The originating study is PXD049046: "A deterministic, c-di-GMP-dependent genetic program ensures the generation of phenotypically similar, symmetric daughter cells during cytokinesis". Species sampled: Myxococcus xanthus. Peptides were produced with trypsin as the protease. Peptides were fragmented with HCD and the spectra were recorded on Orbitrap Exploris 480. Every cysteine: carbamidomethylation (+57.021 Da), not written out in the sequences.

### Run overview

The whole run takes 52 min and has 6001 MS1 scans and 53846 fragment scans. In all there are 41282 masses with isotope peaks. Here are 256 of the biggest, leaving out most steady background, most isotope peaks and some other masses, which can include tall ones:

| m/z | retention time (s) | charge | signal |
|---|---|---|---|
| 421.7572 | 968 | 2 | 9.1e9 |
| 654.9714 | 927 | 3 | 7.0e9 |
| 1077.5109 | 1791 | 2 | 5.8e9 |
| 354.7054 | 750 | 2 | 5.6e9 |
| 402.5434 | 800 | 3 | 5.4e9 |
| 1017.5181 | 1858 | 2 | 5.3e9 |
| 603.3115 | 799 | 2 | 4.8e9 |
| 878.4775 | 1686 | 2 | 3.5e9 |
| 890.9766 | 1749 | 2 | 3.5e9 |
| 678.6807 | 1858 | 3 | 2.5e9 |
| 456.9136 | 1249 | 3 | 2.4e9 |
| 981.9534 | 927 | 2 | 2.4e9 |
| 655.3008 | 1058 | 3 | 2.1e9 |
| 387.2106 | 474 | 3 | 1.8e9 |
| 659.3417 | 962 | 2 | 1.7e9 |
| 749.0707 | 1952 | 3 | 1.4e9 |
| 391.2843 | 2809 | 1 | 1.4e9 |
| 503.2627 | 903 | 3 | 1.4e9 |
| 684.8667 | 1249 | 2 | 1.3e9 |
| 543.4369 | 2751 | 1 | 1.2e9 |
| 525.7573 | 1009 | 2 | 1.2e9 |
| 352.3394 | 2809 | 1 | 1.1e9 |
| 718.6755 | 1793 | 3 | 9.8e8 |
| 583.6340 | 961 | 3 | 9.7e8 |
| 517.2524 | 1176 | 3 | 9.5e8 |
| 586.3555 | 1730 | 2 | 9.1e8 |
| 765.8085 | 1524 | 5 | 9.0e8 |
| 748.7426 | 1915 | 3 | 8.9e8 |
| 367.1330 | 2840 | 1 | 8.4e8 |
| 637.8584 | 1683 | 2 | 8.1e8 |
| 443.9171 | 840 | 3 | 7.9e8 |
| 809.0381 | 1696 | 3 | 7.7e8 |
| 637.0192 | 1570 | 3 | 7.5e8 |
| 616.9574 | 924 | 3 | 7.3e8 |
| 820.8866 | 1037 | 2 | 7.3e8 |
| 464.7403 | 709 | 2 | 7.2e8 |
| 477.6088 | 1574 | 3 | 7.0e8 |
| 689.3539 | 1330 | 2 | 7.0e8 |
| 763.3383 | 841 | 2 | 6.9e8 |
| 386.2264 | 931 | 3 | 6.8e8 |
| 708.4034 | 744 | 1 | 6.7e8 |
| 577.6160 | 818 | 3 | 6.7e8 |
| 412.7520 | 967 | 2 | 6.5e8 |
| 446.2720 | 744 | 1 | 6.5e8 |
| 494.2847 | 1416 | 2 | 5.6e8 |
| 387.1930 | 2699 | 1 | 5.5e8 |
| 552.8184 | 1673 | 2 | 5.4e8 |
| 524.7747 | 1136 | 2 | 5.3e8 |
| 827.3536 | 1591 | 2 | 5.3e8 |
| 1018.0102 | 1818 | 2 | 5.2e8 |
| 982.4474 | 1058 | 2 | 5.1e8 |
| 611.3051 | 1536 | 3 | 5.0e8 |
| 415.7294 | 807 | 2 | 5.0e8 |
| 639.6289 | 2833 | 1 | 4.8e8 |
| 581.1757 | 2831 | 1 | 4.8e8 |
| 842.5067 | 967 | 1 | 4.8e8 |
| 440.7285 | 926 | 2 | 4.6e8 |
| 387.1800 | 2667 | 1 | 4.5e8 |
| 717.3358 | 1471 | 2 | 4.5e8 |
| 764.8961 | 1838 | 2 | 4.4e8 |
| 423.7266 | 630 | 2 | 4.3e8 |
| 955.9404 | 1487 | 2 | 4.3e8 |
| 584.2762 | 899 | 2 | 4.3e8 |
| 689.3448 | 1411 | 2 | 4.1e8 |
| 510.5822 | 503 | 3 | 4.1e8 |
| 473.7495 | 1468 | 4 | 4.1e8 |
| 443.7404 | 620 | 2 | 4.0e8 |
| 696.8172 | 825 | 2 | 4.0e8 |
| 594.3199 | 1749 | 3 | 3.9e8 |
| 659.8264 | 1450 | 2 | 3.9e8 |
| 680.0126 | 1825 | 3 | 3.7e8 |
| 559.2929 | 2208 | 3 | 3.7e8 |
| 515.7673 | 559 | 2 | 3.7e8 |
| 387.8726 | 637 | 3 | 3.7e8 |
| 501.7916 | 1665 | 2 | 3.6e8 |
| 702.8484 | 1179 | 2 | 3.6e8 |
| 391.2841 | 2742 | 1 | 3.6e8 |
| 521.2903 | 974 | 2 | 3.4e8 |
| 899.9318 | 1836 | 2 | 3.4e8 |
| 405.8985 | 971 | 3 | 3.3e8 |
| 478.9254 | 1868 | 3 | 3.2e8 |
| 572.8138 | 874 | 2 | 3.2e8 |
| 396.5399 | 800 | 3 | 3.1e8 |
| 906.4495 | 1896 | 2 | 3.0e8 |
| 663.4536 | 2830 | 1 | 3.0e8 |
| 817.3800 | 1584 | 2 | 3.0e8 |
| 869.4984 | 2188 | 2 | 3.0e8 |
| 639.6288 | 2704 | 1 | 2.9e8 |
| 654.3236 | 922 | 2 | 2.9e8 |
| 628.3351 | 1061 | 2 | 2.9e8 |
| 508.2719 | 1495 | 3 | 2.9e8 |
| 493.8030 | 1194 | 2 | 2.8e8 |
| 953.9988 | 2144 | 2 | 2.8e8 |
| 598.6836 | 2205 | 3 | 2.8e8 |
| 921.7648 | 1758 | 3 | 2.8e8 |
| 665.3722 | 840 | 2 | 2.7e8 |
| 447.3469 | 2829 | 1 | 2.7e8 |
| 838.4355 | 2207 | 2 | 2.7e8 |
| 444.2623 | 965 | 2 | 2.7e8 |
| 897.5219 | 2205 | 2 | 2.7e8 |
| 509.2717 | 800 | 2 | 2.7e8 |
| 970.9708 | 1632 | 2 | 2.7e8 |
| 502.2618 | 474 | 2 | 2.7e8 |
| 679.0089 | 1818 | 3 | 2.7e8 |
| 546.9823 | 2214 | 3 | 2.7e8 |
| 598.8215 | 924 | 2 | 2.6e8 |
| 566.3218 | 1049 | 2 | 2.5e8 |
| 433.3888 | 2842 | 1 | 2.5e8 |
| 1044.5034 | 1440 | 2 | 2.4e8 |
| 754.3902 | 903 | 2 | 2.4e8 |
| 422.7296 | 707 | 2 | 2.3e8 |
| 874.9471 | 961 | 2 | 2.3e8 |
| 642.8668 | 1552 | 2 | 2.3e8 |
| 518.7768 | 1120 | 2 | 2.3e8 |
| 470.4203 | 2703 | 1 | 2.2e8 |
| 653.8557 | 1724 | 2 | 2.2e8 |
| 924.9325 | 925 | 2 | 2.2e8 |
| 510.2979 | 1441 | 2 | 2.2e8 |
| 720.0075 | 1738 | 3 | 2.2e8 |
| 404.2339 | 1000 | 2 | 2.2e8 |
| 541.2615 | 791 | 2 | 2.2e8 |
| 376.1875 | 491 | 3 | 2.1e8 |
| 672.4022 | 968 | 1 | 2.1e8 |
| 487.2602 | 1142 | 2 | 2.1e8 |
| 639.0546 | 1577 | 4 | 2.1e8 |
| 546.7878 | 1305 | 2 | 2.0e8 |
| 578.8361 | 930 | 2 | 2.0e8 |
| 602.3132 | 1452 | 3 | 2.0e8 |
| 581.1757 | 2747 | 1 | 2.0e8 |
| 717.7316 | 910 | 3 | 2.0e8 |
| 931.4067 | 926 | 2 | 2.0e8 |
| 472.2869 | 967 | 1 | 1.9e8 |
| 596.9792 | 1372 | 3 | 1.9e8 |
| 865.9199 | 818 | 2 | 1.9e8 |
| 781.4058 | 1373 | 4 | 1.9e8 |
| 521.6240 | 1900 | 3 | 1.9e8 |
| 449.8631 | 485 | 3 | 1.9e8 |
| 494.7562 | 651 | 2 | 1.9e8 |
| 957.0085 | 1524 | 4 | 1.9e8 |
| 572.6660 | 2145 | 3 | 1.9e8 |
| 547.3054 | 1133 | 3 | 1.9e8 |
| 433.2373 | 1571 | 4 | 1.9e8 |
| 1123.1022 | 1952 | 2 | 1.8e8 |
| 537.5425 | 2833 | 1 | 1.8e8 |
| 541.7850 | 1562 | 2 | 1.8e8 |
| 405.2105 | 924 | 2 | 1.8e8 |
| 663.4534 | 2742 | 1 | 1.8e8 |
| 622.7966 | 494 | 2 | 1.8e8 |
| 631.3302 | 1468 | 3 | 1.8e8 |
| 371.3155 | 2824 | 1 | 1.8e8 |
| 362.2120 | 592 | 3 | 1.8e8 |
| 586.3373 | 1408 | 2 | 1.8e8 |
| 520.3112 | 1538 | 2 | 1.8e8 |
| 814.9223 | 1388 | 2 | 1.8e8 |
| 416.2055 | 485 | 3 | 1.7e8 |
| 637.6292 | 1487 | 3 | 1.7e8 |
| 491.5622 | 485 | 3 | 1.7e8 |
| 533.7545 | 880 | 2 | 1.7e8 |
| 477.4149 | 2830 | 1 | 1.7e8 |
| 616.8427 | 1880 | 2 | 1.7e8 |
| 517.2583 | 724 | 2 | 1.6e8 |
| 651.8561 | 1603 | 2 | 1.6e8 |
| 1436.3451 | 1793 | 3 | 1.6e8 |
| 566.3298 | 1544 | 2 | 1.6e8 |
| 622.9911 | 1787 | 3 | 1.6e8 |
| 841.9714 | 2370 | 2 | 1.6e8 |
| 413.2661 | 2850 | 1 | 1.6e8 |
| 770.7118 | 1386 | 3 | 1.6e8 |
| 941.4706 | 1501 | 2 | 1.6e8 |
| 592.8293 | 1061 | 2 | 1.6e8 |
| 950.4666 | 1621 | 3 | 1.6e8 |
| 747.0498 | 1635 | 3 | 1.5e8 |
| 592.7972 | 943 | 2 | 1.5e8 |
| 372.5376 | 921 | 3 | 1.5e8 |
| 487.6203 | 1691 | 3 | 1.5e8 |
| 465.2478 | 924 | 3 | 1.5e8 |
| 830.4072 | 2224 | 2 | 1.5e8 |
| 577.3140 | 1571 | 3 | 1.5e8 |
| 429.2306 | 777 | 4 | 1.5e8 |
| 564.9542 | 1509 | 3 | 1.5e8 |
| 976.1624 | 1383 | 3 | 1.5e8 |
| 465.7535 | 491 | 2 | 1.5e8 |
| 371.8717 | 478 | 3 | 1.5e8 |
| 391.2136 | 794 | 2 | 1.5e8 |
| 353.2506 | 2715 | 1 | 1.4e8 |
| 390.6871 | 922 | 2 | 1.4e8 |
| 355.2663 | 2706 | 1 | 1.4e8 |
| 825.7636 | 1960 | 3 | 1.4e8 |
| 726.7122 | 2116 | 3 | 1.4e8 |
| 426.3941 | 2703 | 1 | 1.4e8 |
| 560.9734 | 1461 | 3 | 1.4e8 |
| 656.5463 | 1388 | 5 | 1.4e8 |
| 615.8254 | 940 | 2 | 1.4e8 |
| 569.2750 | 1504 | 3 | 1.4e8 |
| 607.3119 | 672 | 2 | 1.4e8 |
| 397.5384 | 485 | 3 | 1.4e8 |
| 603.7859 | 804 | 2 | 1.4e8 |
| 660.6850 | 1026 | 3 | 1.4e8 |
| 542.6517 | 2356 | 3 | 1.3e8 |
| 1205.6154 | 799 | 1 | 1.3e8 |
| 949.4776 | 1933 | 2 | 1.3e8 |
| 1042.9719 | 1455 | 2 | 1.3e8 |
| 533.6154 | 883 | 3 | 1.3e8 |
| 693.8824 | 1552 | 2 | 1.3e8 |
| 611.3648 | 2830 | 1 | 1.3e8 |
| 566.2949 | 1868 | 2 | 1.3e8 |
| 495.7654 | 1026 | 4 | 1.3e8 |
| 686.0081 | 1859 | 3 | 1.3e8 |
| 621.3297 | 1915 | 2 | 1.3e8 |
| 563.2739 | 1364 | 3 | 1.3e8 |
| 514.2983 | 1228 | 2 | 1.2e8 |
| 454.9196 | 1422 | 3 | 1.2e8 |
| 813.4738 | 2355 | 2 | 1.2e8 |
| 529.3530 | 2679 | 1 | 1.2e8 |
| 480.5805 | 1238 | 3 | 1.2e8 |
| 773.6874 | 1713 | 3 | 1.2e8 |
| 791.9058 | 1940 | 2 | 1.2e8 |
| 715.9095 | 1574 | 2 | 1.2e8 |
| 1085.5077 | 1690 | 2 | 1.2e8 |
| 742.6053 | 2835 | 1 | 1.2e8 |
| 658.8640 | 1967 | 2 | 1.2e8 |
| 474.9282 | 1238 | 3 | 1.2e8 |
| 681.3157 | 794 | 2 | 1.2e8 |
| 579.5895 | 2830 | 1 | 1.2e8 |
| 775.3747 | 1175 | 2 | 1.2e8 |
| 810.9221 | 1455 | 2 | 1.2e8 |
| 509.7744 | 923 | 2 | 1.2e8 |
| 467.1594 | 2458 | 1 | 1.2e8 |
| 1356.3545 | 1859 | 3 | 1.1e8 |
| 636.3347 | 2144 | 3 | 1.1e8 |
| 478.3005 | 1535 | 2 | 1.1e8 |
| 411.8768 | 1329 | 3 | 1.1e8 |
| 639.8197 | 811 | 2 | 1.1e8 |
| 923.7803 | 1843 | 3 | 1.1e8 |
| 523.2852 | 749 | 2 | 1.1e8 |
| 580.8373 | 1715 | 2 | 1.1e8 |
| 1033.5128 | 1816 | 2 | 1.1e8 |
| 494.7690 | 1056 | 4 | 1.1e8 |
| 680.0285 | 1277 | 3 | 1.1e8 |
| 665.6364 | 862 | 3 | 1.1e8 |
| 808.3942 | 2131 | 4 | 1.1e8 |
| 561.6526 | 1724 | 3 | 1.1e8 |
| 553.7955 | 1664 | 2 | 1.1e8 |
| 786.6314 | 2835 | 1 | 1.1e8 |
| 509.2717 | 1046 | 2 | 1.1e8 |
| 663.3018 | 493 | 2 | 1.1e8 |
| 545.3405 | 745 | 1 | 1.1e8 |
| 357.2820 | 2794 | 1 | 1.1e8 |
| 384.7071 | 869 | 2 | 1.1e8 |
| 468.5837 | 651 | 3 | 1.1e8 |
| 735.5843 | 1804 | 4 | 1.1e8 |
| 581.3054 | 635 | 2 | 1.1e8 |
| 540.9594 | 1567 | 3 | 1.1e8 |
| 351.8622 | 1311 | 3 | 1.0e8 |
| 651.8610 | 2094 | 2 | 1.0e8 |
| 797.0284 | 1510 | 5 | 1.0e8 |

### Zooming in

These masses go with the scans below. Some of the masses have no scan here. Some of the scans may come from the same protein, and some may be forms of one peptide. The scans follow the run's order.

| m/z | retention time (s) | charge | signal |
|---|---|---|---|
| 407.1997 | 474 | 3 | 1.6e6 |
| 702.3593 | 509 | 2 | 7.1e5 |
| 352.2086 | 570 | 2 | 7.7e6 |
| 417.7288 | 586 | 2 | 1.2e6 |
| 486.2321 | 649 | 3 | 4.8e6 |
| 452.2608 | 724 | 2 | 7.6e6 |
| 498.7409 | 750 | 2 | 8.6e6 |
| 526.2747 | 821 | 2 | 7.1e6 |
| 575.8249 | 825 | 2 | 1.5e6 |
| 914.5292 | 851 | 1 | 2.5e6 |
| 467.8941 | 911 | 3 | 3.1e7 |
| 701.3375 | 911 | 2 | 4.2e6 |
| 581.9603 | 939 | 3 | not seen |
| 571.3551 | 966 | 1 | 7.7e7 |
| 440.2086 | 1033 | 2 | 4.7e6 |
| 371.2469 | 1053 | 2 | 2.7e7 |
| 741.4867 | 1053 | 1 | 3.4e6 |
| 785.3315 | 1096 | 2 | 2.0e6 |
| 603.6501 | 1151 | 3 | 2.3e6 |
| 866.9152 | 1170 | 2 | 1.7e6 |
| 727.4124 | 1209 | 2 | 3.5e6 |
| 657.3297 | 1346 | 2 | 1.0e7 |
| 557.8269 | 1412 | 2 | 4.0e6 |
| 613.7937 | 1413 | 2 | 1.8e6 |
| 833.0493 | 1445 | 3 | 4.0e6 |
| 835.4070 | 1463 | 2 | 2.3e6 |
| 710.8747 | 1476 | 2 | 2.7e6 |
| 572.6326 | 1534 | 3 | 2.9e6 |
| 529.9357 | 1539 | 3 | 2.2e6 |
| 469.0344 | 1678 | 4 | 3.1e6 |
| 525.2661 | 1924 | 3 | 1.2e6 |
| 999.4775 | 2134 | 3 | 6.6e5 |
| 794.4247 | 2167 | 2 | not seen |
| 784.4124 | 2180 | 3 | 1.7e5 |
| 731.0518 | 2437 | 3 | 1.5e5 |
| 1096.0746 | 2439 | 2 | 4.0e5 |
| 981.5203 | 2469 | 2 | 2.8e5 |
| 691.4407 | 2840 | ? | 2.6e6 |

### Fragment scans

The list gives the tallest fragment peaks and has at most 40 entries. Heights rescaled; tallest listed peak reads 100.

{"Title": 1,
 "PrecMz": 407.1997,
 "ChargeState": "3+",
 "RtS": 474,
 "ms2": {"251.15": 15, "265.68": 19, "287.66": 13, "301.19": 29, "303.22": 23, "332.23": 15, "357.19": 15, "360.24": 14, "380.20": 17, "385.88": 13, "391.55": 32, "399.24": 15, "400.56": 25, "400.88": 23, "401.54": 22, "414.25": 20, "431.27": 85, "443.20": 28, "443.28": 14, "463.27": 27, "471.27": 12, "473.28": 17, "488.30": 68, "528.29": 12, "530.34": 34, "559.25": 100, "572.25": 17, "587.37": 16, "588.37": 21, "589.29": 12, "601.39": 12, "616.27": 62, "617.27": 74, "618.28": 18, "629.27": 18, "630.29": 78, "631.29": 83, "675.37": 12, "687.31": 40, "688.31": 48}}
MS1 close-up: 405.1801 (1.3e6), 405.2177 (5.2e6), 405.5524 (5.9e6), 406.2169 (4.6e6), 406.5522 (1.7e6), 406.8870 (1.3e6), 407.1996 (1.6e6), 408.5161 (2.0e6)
Matches:
* NRGDEGQMGKK [probable]
Explained peaks:
y5-NH3^2	287.66
y3	332.23
y7-H2O^2	380.20
b4	443.20
y4	463.27
b5	572.25
b6	629.27

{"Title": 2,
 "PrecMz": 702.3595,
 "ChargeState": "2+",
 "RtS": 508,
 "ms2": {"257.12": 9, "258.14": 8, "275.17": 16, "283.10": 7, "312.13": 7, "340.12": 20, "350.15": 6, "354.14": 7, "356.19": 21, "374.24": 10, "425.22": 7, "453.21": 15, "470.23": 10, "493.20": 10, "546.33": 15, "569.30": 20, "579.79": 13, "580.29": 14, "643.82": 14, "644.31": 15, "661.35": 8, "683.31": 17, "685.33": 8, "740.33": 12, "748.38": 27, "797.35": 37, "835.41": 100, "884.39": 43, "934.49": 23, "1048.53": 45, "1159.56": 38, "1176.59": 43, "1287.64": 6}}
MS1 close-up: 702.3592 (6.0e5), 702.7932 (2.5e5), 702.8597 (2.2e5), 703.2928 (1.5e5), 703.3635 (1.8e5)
Matches: no confident match

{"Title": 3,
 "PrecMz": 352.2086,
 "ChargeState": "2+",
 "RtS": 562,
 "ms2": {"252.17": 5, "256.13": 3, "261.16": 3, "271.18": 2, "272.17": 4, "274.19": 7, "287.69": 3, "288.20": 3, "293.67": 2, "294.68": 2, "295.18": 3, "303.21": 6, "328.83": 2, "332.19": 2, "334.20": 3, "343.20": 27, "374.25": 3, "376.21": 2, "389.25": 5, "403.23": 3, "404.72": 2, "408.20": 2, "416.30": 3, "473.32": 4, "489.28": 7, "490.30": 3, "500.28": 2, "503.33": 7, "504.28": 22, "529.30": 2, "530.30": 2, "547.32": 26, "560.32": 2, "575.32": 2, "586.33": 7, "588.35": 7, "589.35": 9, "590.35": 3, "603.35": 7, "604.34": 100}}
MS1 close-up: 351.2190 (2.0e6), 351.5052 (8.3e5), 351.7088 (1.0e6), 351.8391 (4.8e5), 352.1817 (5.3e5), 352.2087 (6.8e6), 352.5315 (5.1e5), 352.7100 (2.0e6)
Matches:
* VGGTTIR [confident]
Explained peaks:
y2-NH3	271.18
y2	288.20
y6-H2O^2	293.67
precursor-H2O^2	343.20
y3	389.25
y4	490.30
b6	529.30
y5-NH3	530.30
y5	547.32
y6-H2O	586.33
y6	604.34

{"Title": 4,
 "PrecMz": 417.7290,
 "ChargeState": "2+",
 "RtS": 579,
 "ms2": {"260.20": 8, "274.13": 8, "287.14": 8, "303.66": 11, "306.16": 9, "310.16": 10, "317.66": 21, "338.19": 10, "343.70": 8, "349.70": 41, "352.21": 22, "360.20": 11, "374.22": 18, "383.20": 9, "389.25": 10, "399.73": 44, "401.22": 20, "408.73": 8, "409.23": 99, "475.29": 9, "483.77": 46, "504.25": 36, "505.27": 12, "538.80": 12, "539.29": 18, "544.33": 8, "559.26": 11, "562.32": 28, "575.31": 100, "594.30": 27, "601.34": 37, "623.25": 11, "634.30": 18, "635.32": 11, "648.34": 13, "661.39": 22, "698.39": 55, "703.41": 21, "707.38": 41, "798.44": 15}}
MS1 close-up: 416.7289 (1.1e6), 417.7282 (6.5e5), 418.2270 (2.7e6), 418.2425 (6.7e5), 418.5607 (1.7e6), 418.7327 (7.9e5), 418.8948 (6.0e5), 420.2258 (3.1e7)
Matches:
* MKGELTR [probable]
Explained peaks:
y6-NH3^2	343.70
y6^2	352.21
y3	389.25
precursor-H2O^2	408.73
y5	575.31
y6	703.41
Apparently also in the isolation window: TGQPAHVSSGALK (3+, m/z 418.23): y2 260.20, b3 287.14, y5 475.29, y6 562.32, y7 661.39, y8 798.44

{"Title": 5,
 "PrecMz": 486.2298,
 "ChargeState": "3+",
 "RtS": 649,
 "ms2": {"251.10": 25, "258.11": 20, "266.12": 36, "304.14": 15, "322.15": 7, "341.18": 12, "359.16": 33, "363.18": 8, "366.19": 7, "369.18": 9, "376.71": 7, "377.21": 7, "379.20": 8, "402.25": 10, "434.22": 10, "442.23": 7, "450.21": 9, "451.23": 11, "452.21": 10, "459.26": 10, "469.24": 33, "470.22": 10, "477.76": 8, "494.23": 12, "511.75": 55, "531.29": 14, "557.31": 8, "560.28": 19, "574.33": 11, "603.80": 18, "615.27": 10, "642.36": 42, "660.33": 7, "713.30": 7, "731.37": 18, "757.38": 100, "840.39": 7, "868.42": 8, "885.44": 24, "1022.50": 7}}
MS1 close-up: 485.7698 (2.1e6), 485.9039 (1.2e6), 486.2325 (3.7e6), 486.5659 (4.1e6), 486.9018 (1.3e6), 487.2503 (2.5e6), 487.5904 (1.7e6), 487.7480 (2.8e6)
Matches:
* SYSPHQPEEINR [confident]
Explained peaks:
b2	251.10
int HQ	266.12
int PHQ	363.18
y6^2	379.20
y3	402.25
y7-H2O^2	434.22
int SPHQ	450.21
y8^2	511.75
y4	531.29
y9^2	560.28
y10^2	603.80
y5	660.33
y6	757.38
y7-NH3	868.42
y7	885.44
y8	1022.50

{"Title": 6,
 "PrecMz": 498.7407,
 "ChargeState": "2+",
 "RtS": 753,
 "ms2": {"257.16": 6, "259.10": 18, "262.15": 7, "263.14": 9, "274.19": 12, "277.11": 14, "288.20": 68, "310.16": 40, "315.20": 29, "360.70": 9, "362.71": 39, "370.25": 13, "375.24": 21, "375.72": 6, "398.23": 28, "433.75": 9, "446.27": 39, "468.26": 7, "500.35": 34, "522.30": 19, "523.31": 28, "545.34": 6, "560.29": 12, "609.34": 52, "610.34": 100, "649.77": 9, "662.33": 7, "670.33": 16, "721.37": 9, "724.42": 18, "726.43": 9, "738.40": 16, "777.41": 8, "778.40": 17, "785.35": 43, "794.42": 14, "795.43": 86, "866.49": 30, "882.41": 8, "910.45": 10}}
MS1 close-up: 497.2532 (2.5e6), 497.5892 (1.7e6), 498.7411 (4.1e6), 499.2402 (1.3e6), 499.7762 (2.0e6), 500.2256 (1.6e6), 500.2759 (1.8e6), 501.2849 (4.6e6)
Matches:
* SDGQSFTVR [probable]
Explained peaks:
y2-NH3	257.16
y2	274.19
y3	375.24
y4	522.30
y5	609.34
y7	794.42

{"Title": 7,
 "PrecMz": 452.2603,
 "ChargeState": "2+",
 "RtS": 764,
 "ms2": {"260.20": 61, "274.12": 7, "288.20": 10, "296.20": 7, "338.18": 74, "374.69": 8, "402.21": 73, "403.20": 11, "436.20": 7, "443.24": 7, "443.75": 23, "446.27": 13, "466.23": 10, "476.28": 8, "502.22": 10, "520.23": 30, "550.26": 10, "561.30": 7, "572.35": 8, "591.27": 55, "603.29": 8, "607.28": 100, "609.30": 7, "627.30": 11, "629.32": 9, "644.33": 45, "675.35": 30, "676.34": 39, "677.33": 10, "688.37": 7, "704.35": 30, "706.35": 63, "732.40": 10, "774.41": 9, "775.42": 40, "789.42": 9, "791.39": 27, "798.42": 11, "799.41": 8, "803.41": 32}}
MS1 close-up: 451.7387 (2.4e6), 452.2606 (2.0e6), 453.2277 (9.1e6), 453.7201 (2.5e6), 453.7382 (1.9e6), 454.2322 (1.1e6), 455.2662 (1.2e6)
Matches:
* KGETLDLK [probable]
Explained peaks:
y2	260.20
precursor-NH3^2	443.75
b6-NH3	627.30
b6	644.33
y7	775.42
Apparently also in the isolation window: VPVGPDYR (2+, m/z 451.74): b3 296.20, y2 338.18, y4 550.26, y5 607.28, y6 706.35, y7 803.41

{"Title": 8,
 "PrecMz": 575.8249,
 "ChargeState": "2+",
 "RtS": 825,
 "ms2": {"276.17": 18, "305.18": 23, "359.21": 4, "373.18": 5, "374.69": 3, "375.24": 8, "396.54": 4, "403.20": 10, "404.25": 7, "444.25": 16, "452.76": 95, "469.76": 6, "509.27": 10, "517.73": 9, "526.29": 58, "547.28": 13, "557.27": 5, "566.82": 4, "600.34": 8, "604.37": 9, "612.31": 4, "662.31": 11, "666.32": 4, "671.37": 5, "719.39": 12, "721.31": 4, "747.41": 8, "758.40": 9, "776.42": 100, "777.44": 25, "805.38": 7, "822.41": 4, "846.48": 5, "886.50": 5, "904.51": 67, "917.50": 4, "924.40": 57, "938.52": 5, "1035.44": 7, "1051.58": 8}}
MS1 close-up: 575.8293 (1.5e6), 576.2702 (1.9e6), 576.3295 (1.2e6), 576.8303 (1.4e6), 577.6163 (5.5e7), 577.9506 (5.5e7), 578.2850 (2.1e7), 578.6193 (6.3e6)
Matches:
* VFKGDSLVASK [confident]
Explained peaks:
int FK	276.17
y3	305.18
b3	375.24
y4	404.25
y9-NH3^2	444.25
y9^2	452.76
y10^2	526.29
b5	547.28
precursor-H2O^2	566.82
y6	604.37
y7	719.39
b7	747.41
y8-H2O	758.40
y8	776.42
b8	846.48
y9-H2O	886.50
y9	904.51
b9	917.50
y10	1051.58

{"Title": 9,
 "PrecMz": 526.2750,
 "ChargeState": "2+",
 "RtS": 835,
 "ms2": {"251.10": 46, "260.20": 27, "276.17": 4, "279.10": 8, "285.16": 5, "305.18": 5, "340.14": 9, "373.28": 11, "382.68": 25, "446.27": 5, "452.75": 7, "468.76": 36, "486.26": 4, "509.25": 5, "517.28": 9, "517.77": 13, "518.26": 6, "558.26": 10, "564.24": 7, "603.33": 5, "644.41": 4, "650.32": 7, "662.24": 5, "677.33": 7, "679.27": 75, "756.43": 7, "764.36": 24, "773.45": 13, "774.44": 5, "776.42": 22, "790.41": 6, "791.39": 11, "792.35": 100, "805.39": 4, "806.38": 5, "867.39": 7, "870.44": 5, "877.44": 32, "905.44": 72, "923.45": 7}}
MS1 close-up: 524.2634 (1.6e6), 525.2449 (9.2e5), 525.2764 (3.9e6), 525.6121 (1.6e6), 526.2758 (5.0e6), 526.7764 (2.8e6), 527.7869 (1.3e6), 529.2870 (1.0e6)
Matches:
* DYERDIIK [confident]
Explained peaks:
a2	251.10
y2	260.20
b2	279.10
b5^2	340.14
y3	373.28
y7^2	468.76
b4	564.24
y5	644.41
b5-NH3	662.24
b5	679.27
y6-NH3	756.43
a6	764.36
y6	773.45
b6	792.35
a7	877.44
b7	905.44

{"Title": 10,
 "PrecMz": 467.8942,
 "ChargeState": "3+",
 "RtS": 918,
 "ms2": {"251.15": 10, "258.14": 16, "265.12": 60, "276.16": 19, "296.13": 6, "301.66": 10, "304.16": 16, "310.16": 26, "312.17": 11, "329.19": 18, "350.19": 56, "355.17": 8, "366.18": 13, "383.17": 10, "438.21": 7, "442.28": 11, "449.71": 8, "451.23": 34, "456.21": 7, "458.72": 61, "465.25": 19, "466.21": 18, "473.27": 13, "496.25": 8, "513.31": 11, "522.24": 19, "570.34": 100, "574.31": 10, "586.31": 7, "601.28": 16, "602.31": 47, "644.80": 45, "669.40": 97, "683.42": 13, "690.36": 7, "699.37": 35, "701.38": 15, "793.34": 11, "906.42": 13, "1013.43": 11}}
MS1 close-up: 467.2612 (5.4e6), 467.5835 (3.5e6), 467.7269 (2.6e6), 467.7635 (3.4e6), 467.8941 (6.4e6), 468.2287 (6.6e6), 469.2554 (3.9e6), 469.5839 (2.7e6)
Matches:
* LSSAHLCLEDEK [confident]
Explained peaks:
y2-H2O	258.14
y2	276.16
b5	496.25
y8^2	522.24
y10^2	601.28
y11^2	644.80
y6	793.34
y7	906.42
Apparently also in the isolation window: DIHVHVPEGATPK (3+, m/z 467.25): b3 366.18, b4 465.25, y5 473.27, b5 602.31, y7 699.37, b6 701.38

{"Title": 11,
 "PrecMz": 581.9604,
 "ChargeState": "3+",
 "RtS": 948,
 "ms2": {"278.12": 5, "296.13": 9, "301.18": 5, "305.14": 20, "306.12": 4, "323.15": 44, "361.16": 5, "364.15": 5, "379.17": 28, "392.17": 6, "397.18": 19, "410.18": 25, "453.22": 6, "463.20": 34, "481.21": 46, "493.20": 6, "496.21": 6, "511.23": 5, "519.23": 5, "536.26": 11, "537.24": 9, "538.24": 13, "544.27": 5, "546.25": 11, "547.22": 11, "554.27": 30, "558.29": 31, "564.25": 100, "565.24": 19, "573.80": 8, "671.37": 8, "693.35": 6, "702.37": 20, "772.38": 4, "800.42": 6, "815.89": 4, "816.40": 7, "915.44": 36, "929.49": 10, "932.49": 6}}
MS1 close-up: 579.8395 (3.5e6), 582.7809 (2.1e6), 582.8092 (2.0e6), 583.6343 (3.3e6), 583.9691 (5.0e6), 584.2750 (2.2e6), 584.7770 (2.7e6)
Against scan 10, the neutral mass is about 342.20 Da heavier. Shifted by that mass, divided by the ion's charge: that scan's y8^2 to 693.35 (y11^2 here), y10^2 to 772.38 (y13^2 here), y11^2 to 815.89 (y14^2 here).
Matches:
* LSSAHLCLEDEKVSR [possible]
Explained peaks:
y14^3	544.27
y11^2	693.35
y13^2	772.38
y14^2	815.89
y14^2 M+1	816.40

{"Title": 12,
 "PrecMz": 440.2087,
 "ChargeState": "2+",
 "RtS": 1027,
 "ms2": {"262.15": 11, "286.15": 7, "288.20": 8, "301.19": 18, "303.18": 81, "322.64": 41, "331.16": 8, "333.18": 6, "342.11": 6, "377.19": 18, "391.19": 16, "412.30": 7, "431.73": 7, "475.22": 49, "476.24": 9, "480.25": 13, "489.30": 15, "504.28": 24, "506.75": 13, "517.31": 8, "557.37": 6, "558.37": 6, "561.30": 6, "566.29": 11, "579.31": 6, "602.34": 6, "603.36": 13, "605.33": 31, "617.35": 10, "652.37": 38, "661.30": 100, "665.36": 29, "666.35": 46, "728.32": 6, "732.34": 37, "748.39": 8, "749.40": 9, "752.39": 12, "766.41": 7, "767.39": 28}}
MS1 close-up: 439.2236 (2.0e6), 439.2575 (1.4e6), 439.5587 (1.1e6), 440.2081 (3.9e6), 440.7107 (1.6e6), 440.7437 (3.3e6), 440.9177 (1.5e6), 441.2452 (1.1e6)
Matches:
* FAWGDQR [probable]
Explained peaks:
y2-NH3	286.15
y2	303.18
y5-NH3^2	322.64
y5^2	331.16
a3	377.19
y4	475.22
y5	661.30
y6	732.34
Apparently also in the isolation window: GAFTISER (2+, m/z 440.73): y3 391.19, y4 504.28, y5 605.33, y6 752.39

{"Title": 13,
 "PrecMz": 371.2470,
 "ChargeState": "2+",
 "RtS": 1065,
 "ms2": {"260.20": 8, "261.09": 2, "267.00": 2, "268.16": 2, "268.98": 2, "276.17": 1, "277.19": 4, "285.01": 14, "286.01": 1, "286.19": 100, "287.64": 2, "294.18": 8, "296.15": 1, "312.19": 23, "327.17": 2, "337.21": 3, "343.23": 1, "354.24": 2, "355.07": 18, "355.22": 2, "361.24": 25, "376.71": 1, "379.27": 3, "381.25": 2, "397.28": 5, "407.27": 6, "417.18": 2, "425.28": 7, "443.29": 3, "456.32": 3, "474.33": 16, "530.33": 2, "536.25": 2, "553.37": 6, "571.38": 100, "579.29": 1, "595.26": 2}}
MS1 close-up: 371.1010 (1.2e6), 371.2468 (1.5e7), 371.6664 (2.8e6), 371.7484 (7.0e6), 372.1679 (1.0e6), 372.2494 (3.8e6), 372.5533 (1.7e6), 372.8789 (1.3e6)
Matches:
* AVPLTLK [probable]
Explained peaks:
y2	260.20
b3	268.16
y5-H2O^2	277.19
y5^2	286.19
int PLT-H2O	294.18
int PLT	312.19
y3-H2O	343.23
y3	361.24
b4	381.25
int PLTL	425.28
y4-H2O	456.32
y4	474.33
y5-H2O	553.37
y5	571.38

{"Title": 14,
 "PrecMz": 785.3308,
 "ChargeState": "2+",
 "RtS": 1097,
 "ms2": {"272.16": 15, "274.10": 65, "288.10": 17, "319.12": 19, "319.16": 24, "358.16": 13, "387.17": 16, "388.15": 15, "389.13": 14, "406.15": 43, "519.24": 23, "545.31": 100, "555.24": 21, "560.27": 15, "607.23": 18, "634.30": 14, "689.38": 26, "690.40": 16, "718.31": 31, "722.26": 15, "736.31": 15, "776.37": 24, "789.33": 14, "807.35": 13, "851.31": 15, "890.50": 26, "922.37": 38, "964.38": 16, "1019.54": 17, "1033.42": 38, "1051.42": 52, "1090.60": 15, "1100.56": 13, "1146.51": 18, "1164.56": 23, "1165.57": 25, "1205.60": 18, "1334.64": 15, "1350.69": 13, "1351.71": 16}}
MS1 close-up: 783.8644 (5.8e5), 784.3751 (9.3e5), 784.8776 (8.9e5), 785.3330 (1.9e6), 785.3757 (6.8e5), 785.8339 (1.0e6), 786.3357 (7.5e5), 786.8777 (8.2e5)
Matches:
* TVAGDEYADELSADN [confident]
Explained peaks:
b3	272.16
int SAD	274.10
y3	319.12
int DEL	358.16
y4-H2O	388.15
y4-NH3	389.13
y4	406.15
y5	519.24
b6-H2O	555.24
b7-H2O	718.31
b7	736.31
b8	807.35
b9	922.37
b10	1051.42

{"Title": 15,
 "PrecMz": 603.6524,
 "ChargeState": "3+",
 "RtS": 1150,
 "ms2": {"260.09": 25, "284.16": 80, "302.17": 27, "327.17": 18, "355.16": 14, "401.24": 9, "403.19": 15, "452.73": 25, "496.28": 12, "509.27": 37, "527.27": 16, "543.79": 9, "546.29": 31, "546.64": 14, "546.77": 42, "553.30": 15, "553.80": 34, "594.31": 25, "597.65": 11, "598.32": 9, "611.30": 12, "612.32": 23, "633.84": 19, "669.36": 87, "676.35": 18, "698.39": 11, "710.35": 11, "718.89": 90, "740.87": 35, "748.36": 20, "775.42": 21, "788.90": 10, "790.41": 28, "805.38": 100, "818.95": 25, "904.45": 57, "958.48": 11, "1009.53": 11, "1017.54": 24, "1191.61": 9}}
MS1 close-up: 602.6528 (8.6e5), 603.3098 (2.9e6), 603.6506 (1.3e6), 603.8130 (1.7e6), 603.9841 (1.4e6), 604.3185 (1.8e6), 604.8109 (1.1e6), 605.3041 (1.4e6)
Matches:
* GDSLVASKDYERDIIK [probable]
Explained peaks:
b3	260.09
b4-H2O	355.16
precursor-H2O^3	597.65
y10^2	633.84
y11^2	669.36
y12^2	718.89
y13^2	775.42
y14^2	818.95
Apparently also in the isolation window: STLVGHDTFTK (2+, m/z 603.31): b3 302.17, b4 401.24, y4 496.28, y5 611.30, b7 710.35, y6 748.36, y7 805.38, y8 904.45, y9 1017.54

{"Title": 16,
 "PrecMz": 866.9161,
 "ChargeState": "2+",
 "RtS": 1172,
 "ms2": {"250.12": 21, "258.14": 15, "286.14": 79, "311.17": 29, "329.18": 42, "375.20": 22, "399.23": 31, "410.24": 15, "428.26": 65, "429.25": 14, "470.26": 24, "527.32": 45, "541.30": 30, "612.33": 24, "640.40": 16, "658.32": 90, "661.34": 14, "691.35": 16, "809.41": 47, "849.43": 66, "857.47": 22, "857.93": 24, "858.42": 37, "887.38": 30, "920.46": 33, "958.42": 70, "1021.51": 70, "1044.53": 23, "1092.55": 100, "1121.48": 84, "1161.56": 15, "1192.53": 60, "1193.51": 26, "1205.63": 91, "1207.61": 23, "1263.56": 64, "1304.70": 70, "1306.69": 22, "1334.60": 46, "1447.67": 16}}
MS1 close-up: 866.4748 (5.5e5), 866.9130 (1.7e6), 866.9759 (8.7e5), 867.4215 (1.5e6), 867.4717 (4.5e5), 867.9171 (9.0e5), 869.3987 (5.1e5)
Matches:
* DAVIAAAYANDPADAER [probable]
Explained peaks:
a3	258.14
b3	286.14
y3	375.20
b4	399.23
b5	470.26
b6	541.30
b7	612.33
y6	658.32
y16^2	809.41
y8	887.38
y9	958.42
y10	1121.48
y11	1192.53
y12	1263.56
y13	1334.60
y14	1447.67
Apparently also in the isolation window: VASAVVIATAGTGAEMKR (2+, m/z 866.47): b4 329.18, b6 527.32, y6 691.35, y8 849.43, y9 920.46, y10 1021.51, y11 1092.55, y12 1205.63, y13 1304.70

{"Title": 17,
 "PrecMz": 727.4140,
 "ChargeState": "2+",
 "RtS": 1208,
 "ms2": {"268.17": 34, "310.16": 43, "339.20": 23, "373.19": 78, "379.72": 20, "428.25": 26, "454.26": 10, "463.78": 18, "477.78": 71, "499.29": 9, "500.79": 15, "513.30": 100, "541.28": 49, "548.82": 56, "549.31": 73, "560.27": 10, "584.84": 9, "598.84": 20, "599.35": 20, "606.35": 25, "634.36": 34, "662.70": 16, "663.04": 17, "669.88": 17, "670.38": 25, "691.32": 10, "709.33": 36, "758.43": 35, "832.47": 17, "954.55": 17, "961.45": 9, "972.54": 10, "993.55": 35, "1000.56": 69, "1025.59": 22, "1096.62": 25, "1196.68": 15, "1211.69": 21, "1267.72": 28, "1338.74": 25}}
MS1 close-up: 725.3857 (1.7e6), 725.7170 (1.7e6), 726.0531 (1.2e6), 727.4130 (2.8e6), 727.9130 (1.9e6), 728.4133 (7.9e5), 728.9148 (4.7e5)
Matches: unidentified

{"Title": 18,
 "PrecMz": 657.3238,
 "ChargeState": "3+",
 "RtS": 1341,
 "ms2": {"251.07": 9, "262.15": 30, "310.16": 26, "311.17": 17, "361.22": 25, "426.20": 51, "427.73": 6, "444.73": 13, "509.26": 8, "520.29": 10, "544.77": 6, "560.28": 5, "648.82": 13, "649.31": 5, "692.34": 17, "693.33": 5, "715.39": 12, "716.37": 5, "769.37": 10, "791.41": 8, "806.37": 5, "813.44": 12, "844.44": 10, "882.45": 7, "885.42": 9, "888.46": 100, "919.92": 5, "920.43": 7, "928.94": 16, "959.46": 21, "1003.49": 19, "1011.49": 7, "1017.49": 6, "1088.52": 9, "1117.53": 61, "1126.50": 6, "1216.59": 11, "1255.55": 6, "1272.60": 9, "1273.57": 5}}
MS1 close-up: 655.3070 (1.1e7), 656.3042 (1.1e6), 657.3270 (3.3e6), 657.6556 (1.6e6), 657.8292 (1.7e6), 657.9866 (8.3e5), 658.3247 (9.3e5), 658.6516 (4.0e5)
Relative to scan 10, the neutral mass is about 568.29 Da heavier. Shifted by that mass, divided by the ion's charge: scan 10's y2 to 844.44 (y5 here), y8^2 to 806.37 (y11^2 here), y10^2 to 885.42 (y13^2 here), y11^2 to 928.94 (y14^2 here).
Matches:
* LSSAHLCLEDEK[+226.0776]VSR [probable]
Explained peaks:
y2	262.15
y3	361.22
y4	715.39
b7	769.37
y11^2	806.37
y5	844.44
b8	882.45
y13^2	885.42
y14-H2O^2	919.92
y14-NH3^2	920.43
y14^2	928.94
y6	959.46
b9	1011.49
y7	1088.52
b11	1255.55

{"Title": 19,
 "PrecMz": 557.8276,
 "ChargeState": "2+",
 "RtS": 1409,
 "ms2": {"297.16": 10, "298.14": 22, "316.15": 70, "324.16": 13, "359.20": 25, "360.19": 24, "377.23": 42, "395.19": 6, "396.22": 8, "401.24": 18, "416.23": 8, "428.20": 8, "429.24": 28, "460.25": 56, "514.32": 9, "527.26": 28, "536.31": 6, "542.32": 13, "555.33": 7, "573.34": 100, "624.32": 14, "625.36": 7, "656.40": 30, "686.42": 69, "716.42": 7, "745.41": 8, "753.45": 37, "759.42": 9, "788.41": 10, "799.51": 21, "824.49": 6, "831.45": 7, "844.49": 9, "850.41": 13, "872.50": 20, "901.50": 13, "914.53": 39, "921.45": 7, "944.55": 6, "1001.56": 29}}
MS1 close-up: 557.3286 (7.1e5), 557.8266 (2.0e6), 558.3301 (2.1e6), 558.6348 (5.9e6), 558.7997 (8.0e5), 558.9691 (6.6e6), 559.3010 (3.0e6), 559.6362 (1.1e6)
Matches:
* LSDLLLTPSR [confident]
Explained peaks:
b3-H2O	298.14
b3	316.15
y3	359.20
a4	401.24
b4	429.24
y4	460.25
a5	514.32
b5	542.32
y5-H2O	555.33
y5	573.34
y6	686.42
y7	799.51
y8	914.53
y9	1001.56
Apparently also in the isolation window: VPAQMPPEAPPELVAK (3+, m/z 558.63): b4 396.22, b5 527.26, b6 624.32, y6 656.40, y7 753.45, y8 824.49, b8 850.41, b9 921.45

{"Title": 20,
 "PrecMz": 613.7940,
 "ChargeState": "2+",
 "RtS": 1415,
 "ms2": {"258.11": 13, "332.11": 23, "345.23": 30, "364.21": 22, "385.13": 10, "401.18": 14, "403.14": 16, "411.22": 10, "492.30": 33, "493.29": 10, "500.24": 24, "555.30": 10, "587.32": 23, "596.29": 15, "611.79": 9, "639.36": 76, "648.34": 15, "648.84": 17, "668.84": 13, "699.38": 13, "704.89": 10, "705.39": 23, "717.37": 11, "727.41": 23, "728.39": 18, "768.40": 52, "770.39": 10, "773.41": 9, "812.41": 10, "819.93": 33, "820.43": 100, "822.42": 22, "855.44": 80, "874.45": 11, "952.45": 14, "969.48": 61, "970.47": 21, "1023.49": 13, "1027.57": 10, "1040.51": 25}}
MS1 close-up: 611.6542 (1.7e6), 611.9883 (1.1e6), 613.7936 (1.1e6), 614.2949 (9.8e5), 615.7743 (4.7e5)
Matches:
* ADANSEFFGIR [confident]
Explained peaks:
b3	258.11
y3	345.23
y4	492.30
y5	639.36
y6	768.40
y7	855.44
y8-NH3	952.45
y8	969.48
y9-NH3	1023.49
y9	1040.51

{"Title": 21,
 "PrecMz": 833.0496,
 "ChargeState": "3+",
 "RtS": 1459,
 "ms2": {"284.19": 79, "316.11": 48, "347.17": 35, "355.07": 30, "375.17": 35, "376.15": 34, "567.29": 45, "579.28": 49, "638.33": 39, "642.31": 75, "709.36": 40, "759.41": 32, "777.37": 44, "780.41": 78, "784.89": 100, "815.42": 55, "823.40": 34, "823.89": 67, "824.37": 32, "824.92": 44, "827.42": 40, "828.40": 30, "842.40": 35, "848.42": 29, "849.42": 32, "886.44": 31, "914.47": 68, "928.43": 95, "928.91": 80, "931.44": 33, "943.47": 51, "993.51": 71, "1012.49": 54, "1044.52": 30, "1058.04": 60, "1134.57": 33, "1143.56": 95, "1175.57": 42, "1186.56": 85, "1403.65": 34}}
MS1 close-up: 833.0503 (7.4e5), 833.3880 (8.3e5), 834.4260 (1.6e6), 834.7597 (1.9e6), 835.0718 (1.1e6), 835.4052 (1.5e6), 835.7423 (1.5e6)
Matches:
* AEDINVPSNANWN[+0.9840]GAYAAAGYATR [probable]
Explained peaks:
b3	316.11
y5	567.29
y6	638.33
b6	642.31
y7	709.36
y8	780.41
y18^2	928.43
y9	943.47
y12	1186.56

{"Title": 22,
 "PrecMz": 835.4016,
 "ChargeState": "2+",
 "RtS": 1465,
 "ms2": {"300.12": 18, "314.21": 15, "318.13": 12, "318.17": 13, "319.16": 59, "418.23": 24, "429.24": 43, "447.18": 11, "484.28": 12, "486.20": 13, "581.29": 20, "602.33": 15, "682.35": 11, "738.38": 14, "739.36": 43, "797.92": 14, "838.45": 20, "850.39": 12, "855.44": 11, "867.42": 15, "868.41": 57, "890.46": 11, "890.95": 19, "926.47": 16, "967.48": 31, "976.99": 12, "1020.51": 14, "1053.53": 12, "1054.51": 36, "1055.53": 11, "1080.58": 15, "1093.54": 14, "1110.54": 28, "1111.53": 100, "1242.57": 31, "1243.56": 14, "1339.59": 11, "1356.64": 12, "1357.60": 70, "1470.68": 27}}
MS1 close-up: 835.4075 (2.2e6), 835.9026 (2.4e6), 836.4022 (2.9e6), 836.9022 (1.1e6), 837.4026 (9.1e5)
Matches:
* SIIDMGSVEGTYVNGK [likely]
Explained peaks:
b3	314.21
y3	318.17
b4	429.24
y7	738.38
y8-NH3	850.39
y8	867.42
y10	1053.53
y11	1110.54
y13-NH3	1339.59
y13	1356.64

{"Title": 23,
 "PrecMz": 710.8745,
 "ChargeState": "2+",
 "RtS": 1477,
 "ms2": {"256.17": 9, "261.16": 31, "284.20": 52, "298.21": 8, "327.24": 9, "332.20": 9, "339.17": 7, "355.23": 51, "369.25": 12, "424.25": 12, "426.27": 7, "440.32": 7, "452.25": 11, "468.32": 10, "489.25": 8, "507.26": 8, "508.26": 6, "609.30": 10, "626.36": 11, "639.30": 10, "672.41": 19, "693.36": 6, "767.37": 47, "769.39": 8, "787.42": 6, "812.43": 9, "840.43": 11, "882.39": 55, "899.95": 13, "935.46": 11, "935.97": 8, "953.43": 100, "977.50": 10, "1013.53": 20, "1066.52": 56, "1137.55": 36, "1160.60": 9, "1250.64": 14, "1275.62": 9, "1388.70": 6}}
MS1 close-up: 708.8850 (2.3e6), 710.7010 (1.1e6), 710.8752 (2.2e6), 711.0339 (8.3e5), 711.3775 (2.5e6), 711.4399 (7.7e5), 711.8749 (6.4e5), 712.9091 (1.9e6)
Matches:
* AVLALADGTTFEGR [confident]
Explained peaks:
int ALA	256.17
b3	284.20
int LAL	298.21
a4	327.24
b4	355.23
int LALA	369.25
a5	440.32
b5	468.32
y4	508.26
y5	609.30
y7	767.37
y8	882.39
y9	953.43
y10	1066.52
y11	1137.55
y12	1250.64
Apparently also in the isolation window: FLAPANQIDFPEDPTAQKK (3+, m/z 710.70): b2 261.16, b3 332.20, y6 672.41, y9 1013.53, y10 1160.60, y11 1275.62, y12 1388.70

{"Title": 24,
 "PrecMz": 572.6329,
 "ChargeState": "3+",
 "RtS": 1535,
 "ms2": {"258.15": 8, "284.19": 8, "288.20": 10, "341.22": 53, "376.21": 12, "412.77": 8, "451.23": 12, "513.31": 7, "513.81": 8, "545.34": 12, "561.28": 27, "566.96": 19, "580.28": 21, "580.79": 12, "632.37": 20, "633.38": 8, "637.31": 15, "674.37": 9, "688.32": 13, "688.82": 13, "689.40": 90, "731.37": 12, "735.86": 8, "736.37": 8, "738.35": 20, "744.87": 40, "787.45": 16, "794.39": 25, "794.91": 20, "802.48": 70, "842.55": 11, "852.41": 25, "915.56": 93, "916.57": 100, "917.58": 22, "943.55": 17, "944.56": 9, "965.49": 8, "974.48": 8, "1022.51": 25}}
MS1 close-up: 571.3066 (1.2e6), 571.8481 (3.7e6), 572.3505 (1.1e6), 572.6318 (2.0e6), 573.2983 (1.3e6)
Matches:
* KVISEHGLNTWFER [confident]
Explained peaks:
b7^2	376.21
y3	451.23
precursor-NH3^3	566.96
y9^2	580.28
y4	637.31
y11^2	688.32
y11^2 M+1	688.82
y12-H2O^2	735.86
y12-H2O^2 M+1	736.37
y5	738.35
y12^2	744.87
y13^2	794.39
y6	852.41
y7	965.49
y8	1022.51
Apparently also in the isolation window: VQLLGSGSILR (2+, m/z 571.85): y2 288.20, b3 341.22, y5 545.34, y7 689.40, y8 802.48, y9 915.56

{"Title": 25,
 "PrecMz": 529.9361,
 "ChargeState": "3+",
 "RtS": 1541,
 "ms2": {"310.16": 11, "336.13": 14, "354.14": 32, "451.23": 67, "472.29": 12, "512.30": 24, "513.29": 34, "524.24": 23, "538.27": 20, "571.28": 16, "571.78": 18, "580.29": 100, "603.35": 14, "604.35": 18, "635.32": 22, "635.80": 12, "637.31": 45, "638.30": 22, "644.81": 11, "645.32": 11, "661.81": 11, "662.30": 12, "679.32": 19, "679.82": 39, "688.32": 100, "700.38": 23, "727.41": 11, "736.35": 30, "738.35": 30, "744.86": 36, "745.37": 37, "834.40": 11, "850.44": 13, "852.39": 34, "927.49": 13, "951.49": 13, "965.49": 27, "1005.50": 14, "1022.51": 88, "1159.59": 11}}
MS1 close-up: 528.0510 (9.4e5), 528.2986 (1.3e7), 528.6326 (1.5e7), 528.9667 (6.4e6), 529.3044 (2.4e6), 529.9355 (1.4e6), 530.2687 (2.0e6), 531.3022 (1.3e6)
Against scan 24, the neutral mass is about 128.09 Da lighter. Recurring here: scan 24's y4, y5, y6, y7, y8, y9^2, y11^2 and y12^2.
Matches:
* VISEHGLNTWFER [confident]
Explained peaks:
y4-H2O^2	310.16
int SEH-H2O	336.13
int SEH	354.14
y3	451.23
y9-H2O^2	571.28
y9-NH3^2	571.78
y9^2	580.29
y10-H2O^2	635.80
y4	637.31
y10^2	644.81
y11-H2O^2	679.32
y11-NH3^2	679.82
y11^2	688.32
y12-NH3^2	736.35
y5	738.35
y12^2	744.86
y12^2 M+1	745.37
y6-H2O	834.40
b8	850.44
y6	852.39
b9	951.49
y7	965.49
y8	1022.51
y9	1159.59

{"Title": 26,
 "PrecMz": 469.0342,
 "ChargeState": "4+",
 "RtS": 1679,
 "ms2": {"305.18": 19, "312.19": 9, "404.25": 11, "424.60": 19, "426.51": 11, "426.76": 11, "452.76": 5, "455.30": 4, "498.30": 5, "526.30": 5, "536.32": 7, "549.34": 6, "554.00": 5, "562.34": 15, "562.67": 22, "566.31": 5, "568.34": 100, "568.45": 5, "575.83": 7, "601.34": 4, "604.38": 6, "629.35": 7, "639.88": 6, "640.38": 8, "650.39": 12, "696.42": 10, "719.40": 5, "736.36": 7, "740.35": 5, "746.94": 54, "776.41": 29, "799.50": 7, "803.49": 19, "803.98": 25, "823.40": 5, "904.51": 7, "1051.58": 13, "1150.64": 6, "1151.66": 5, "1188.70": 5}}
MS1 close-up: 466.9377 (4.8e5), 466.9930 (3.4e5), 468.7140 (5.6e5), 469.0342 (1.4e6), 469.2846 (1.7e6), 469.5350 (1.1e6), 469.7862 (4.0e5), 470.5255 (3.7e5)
Compared with scan 8, this peptide measures about 722.47 Da heavier. Shared peaks include that scan's y4, y6, y7, y8, y9, y9^2, y10 and y10^2.
Matches:
* AVPLTLKVFKGDSLVASK [confident]
Explained peaks:
y3	305.18
int PLT	312.19
y4	404.25
y16^4	426.51
y16^4 M+1	426.76
y9^2	452.76
y14^3	498.30
y10^2	526.30
y16^3	568.34
y11^2	575.83
y6	604.38
y12^2	639.88
y12^2 M+1	640.38
y13^2	696.42
y7	719.40
y14^2	746.94
y8	776.41
y15^2	803.49
y15^2 M+1	803.98
y9	904.51
y10	1051.58
y11	1150.64

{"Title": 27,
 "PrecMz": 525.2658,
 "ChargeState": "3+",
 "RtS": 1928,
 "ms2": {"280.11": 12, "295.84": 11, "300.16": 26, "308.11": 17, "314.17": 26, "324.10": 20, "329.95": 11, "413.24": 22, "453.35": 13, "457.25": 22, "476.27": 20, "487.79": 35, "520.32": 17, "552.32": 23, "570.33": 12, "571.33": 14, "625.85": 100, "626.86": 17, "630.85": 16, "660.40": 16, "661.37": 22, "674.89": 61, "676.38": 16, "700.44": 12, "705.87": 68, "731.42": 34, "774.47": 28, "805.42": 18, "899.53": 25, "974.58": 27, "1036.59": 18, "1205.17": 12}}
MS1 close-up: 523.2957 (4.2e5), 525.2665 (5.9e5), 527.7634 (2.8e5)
Matches:
* YCFESLLNRFPK [confident]
Explained peaks:
b2	324.10
y8^2	487.79
y9^2	552.32
y10^2	625.85
y5	661.37
y11^2	705.87
y6	774.47
y8	974.58

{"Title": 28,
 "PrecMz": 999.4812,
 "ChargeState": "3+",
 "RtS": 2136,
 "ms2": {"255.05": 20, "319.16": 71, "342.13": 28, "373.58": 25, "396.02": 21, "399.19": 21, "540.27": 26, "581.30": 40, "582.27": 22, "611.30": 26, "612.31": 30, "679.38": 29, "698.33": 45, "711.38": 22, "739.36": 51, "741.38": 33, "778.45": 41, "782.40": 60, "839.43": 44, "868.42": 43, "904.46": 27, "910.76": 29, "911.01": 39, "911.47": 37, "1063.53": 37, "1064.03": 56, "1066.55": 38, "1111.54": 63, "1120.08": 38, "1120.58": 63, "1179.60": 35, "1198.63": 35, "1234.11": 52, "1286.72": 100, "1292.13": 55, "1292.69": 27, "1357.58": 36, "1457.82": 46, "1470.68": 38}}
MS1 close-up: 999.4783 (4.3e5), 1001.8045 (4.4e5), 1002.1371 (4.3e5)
Matches:
* IHSVIEVASDGAM[+15.9949]SIIDMGSVEGTYVN[+0.9840]GK [probable]
Explained peaks:
y3	319.16
y5	581.30
b6	679.38
b14-H2O^2	698.33
y7	739.36
b7	778.45
y8	868.42
y11	1111.54
b12	1179.60
y13	1357.58
y14	1470.68

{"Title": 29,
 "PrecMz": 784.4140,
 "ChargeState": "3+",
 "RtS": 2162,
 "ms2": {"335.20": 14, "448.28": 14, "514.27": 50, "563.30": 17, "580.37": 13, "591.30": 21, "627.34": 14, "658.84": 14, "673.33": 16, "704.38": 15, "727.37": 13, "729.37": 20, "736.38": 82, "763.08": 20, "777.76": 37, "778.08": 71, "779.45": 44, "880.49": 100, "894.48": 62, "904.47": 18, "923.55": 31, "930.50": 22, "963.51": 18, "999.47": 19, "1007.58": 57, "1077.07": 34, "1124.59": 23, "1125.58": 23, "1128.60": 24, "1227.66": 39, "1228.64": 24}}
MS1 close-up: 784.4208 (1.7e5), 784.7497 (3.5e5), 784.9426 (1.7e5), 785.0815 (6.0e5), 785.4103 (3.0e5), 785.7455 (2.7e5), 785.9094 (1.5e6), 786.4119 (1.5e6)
Matches:
* TPSLRPVEPM[+15.9949]GYLDFLALTSK [confident]
Explained peaks:
y3	335.20
y4	448.28
b11^2	591.30
y13-CH4SO^2	704.38
y13-H2O^2	727.37
b13^2	729.37
y13^2	736.38
precursor-CH4SO^3	763.08
y7	779.45
b8	880.49
y8	894.48
y9	1007.58
y19^2	1077.07
b10	1124.59
y20^2	1125.58
y11	1227.66

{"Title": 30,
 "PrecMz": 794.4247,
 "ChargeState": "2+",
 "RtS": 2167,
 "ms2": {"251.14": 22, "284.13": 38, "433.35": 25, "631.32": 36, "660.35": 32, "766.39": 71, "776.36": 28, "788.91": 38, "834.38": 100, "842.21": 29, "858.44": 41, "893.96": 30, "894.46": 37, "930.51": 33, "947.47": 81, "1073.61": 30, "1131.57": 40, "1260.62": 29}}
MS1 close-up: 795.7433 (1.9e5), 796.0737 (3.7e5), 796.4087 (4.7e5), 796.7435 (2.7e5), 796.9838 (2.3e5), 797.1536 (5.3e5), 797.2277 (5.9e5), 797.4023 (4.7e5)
Matches:
* TLLEALIACEAVER [probable]
Explained peaks:
y7	834.38
y8	947.47
y10	1131.57
y11	1260.62

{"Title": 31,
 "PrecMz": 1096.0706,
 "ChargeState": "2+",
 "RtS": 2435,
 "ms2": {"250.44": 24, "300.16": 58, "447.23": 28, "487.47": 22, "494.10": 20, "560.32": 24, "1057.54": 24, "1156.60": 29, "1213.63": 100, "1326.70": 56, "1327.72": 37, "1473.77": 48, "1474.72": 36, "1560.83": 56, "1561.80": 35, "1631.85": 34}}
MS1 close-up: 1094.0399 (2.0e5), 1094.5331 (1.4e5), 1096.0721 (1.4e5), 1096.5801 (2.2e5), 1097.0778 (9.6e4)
Matches:
* IADLFASFLGVEDRPIQAASA [confident]
Explained peaks:
b3	300.16
y5	447.23
b5	560.32
y10	1057.54
y11	1156.60
y12	1213.63
y13	1326.70
y14	1473.77
y15	1560.83
b15	1631.85

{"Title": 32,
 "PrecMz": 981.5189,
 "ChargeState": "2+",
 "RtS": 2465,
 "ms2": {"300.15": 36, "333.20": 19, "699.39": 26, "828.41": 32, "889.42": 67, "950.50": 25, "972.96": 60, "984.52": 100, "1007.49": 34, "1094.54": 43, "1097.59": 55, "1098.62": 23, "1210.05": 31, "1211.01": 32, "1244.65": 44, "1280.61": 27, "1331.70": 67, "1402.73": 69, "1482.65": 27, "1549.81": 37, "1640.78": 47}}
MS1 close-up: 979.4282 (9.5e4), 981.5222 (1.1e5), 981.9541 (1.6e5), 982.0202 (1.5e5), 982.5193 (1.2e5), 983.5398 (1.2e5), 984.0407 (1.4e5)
Relative to scan 31, this peptide measures about 229.10 Da lighter. The peaks in common include that scan's b3. Shifted by that mass: that scan's y12 to 984.52 (y9 here), y13 to 1097.59 (y10 here), y14 to 1244.65 (y11 here), y15 to 1331.70 (y12 here).
Matches:
* IADLFASFLGVEDRPIQA [confident]
Explained peaks:
b3	300.15
y6	699.39
y7	828.41
y9	984.52
y10	1097.59
y11	1244.65
y12	1331.70
y13	1402.73
y14	1549.81

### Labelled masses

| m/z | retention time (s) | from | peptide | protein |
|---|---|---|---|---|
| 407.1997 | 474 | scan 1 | NRGDEGQMGKK | Hypothetical abductin-like protein (Q846R8) |
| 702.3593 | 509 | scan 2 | not assigned | - |
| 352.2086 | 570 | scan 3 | VGGTTIR | Hypothetical abductin-like protein (Q846R8) |
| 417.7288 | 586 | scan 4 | MKGELTR | Hypothetical abductin-like protein (Q846R8) |
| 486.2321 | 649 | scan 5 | SYSPHQPEEINR | UDP-N-acetylglucosamine 2-epimerase (Q1DDB2) |
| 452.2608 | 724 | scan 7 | KGETLDLK | Hypothetical abductin-like protein (Q846R8) |
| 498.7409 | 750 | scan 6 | SDGQSFTVR | Hypothetical abductin-like protein (Q846R8) |
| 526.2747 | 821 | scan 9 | DYERDIIK | Hypothetical abductin-like protein (Q846R8) |
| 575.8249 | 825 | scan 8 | VFKGDSLVASK | Hypothetical abductin-like protein (Q846R8) |
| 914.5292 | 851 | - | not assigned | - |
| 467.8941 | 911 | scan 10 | LSSAHLCLEDEK | Hypothetical abductin-like protein (Q846R8) |
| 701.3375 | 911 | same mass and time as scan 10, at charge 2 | LSSAHLCLEDEK | Hypothetical abductin-like protein (Q846R8) |
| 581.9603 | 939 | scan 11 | LSSAHLCLEDEKVSR (uncertain) | Hypothetical abductin-like protein (Q846R8), if the peptide is right |
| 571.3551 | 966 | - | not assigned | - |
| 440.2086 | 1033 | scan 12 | FAWGDQR | Hypothetical abductin-like protein (Q846R8) |
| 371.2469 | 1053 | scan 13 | AVPLTLK | Hypothetical abductin-like protein (Q846R8) |
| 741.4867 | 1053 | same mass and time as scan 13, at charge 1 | AVPLTLK | Hypothetical abductin-like protein (Q846R8) |
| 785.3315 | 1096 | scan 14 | TVAGDEYADELSADN | Hypothetical abductin-like protein (Q846R8) |
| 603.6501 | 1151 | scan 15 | GDSLVASKDYERDIIK | Hypothetical abductin-like protein (Q846R8) |
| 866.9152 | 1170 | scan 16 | DAVIAAAYANDPADAER | Peptidase, M36 (Fungalysin) family (Q1D6G9) |
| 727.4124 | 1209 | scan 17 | not assigned | - |
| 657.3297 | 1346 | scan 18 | LSSAHLCLEDEK[+226.0776]VSR | Hypothetical abductin-like protein (Q846R8) |
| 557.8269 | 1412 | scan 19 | LSDLLLTPSR | UDP-N-acetylglucosamine 2-epimerase (Q1DDB2) |
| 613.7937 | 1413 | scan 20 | ADANSEFFGIR | Peptidase, M36 (Fungalysin) family (Q1D6G9) |
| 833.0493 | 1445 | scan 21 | AEDINVPSNANWN[+0.9840]GAYAAAGYATR | Peptidase, M36 (Fungalysin) family (Q1D6G9) |
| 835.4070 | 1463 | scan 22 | SIIDMGSVEGTYVNGK (uncertain) | Hypothetical abductin-like protein (Q846R8), if the peptide is right |
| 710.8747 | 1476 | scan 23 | AVLALADGTTFEGR | carA |
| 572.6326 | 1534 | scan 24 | KVISEHGLNTWFER | UDP-N-acetylglucosamine 2-epimerase (Q1DDB2) |
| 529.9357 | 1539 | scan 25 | VISEHGLNTWFER | UDP-N-acetylglucosamine 2-epimerase (Q1DDB2) |
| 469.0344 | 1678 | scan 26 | AVPLTLKVFKGDSLVASK | Hypothetical abductin-like protein (Q846R8) |
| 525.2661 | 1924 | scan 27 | YCFESLLNRFPK | Hypothetical abductin-like protein (Q846R8) |
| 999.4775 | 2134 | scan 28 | IHSVIEVASDGAM[+15.9949]SIIDMGSVEGTYVN[+0.9840]GK | Hypothetical abductin-like protein (Q846R8) |
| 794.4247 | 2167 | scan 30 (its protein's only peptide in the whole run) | TLLEALIACEAVER | Methyltransferase (A0AAE6G609) (rests on one peptide) |
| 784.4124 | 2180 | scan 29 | TPSLRPVEPM[+15.9949]GYLDFLALTSK | UDP-N-acetylglucosamine 2-epimerase (Q1DDB2) |
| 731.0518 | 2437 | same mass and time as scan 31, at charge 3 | IADLFASFLGVEDRPIQAASA | UDP-N-acetylglucosamine 2-epimerase (Q1DDB2) |
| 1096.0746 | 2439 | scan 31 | IADLFASFLGVEDRPIQAASA | UDP-N-acetylglucosamine 2-epimerase (Q1DDB2) |
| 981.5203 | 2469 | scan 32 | IADLFASFLGVEDRPIQA | UDP-N-acetylglucosamine 2-epimerase (Q1DDB2) |
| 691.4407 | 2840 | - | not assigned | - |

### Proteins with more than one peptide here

- Scans 1, 3, 4, 6, 7, 8, 9, 10, 12, 13, 14, 15, 18, 26, 27 and 28: 16 peptides of Hypothetical abductin-like protein (Q846R8). These scans cover residues 2-27, 31-74, 89-95, 198-204, 245-253, 258-272, 351-365, 403-413 and 562-573 of its 640 residues. Scans 11 and 22 may belong here too.
- Scans 5, 19, 24, 25, 29, 31 and 32: 7 peptides of UDP-N-acetylglucosamine 2-epimerase (MXAN_1101, Q1DDB2). These scans cover residues 124-135, 141-150, 243-277 and 356-376 of its 376 residues.
- Scans 16, 20 and 21: 3 peptides of Peptidase, M36 (Fungalysin) family (MXAN_3564, Q1D6G9). These scans cover residues 687-721 and 815-831 of its 1780 residues.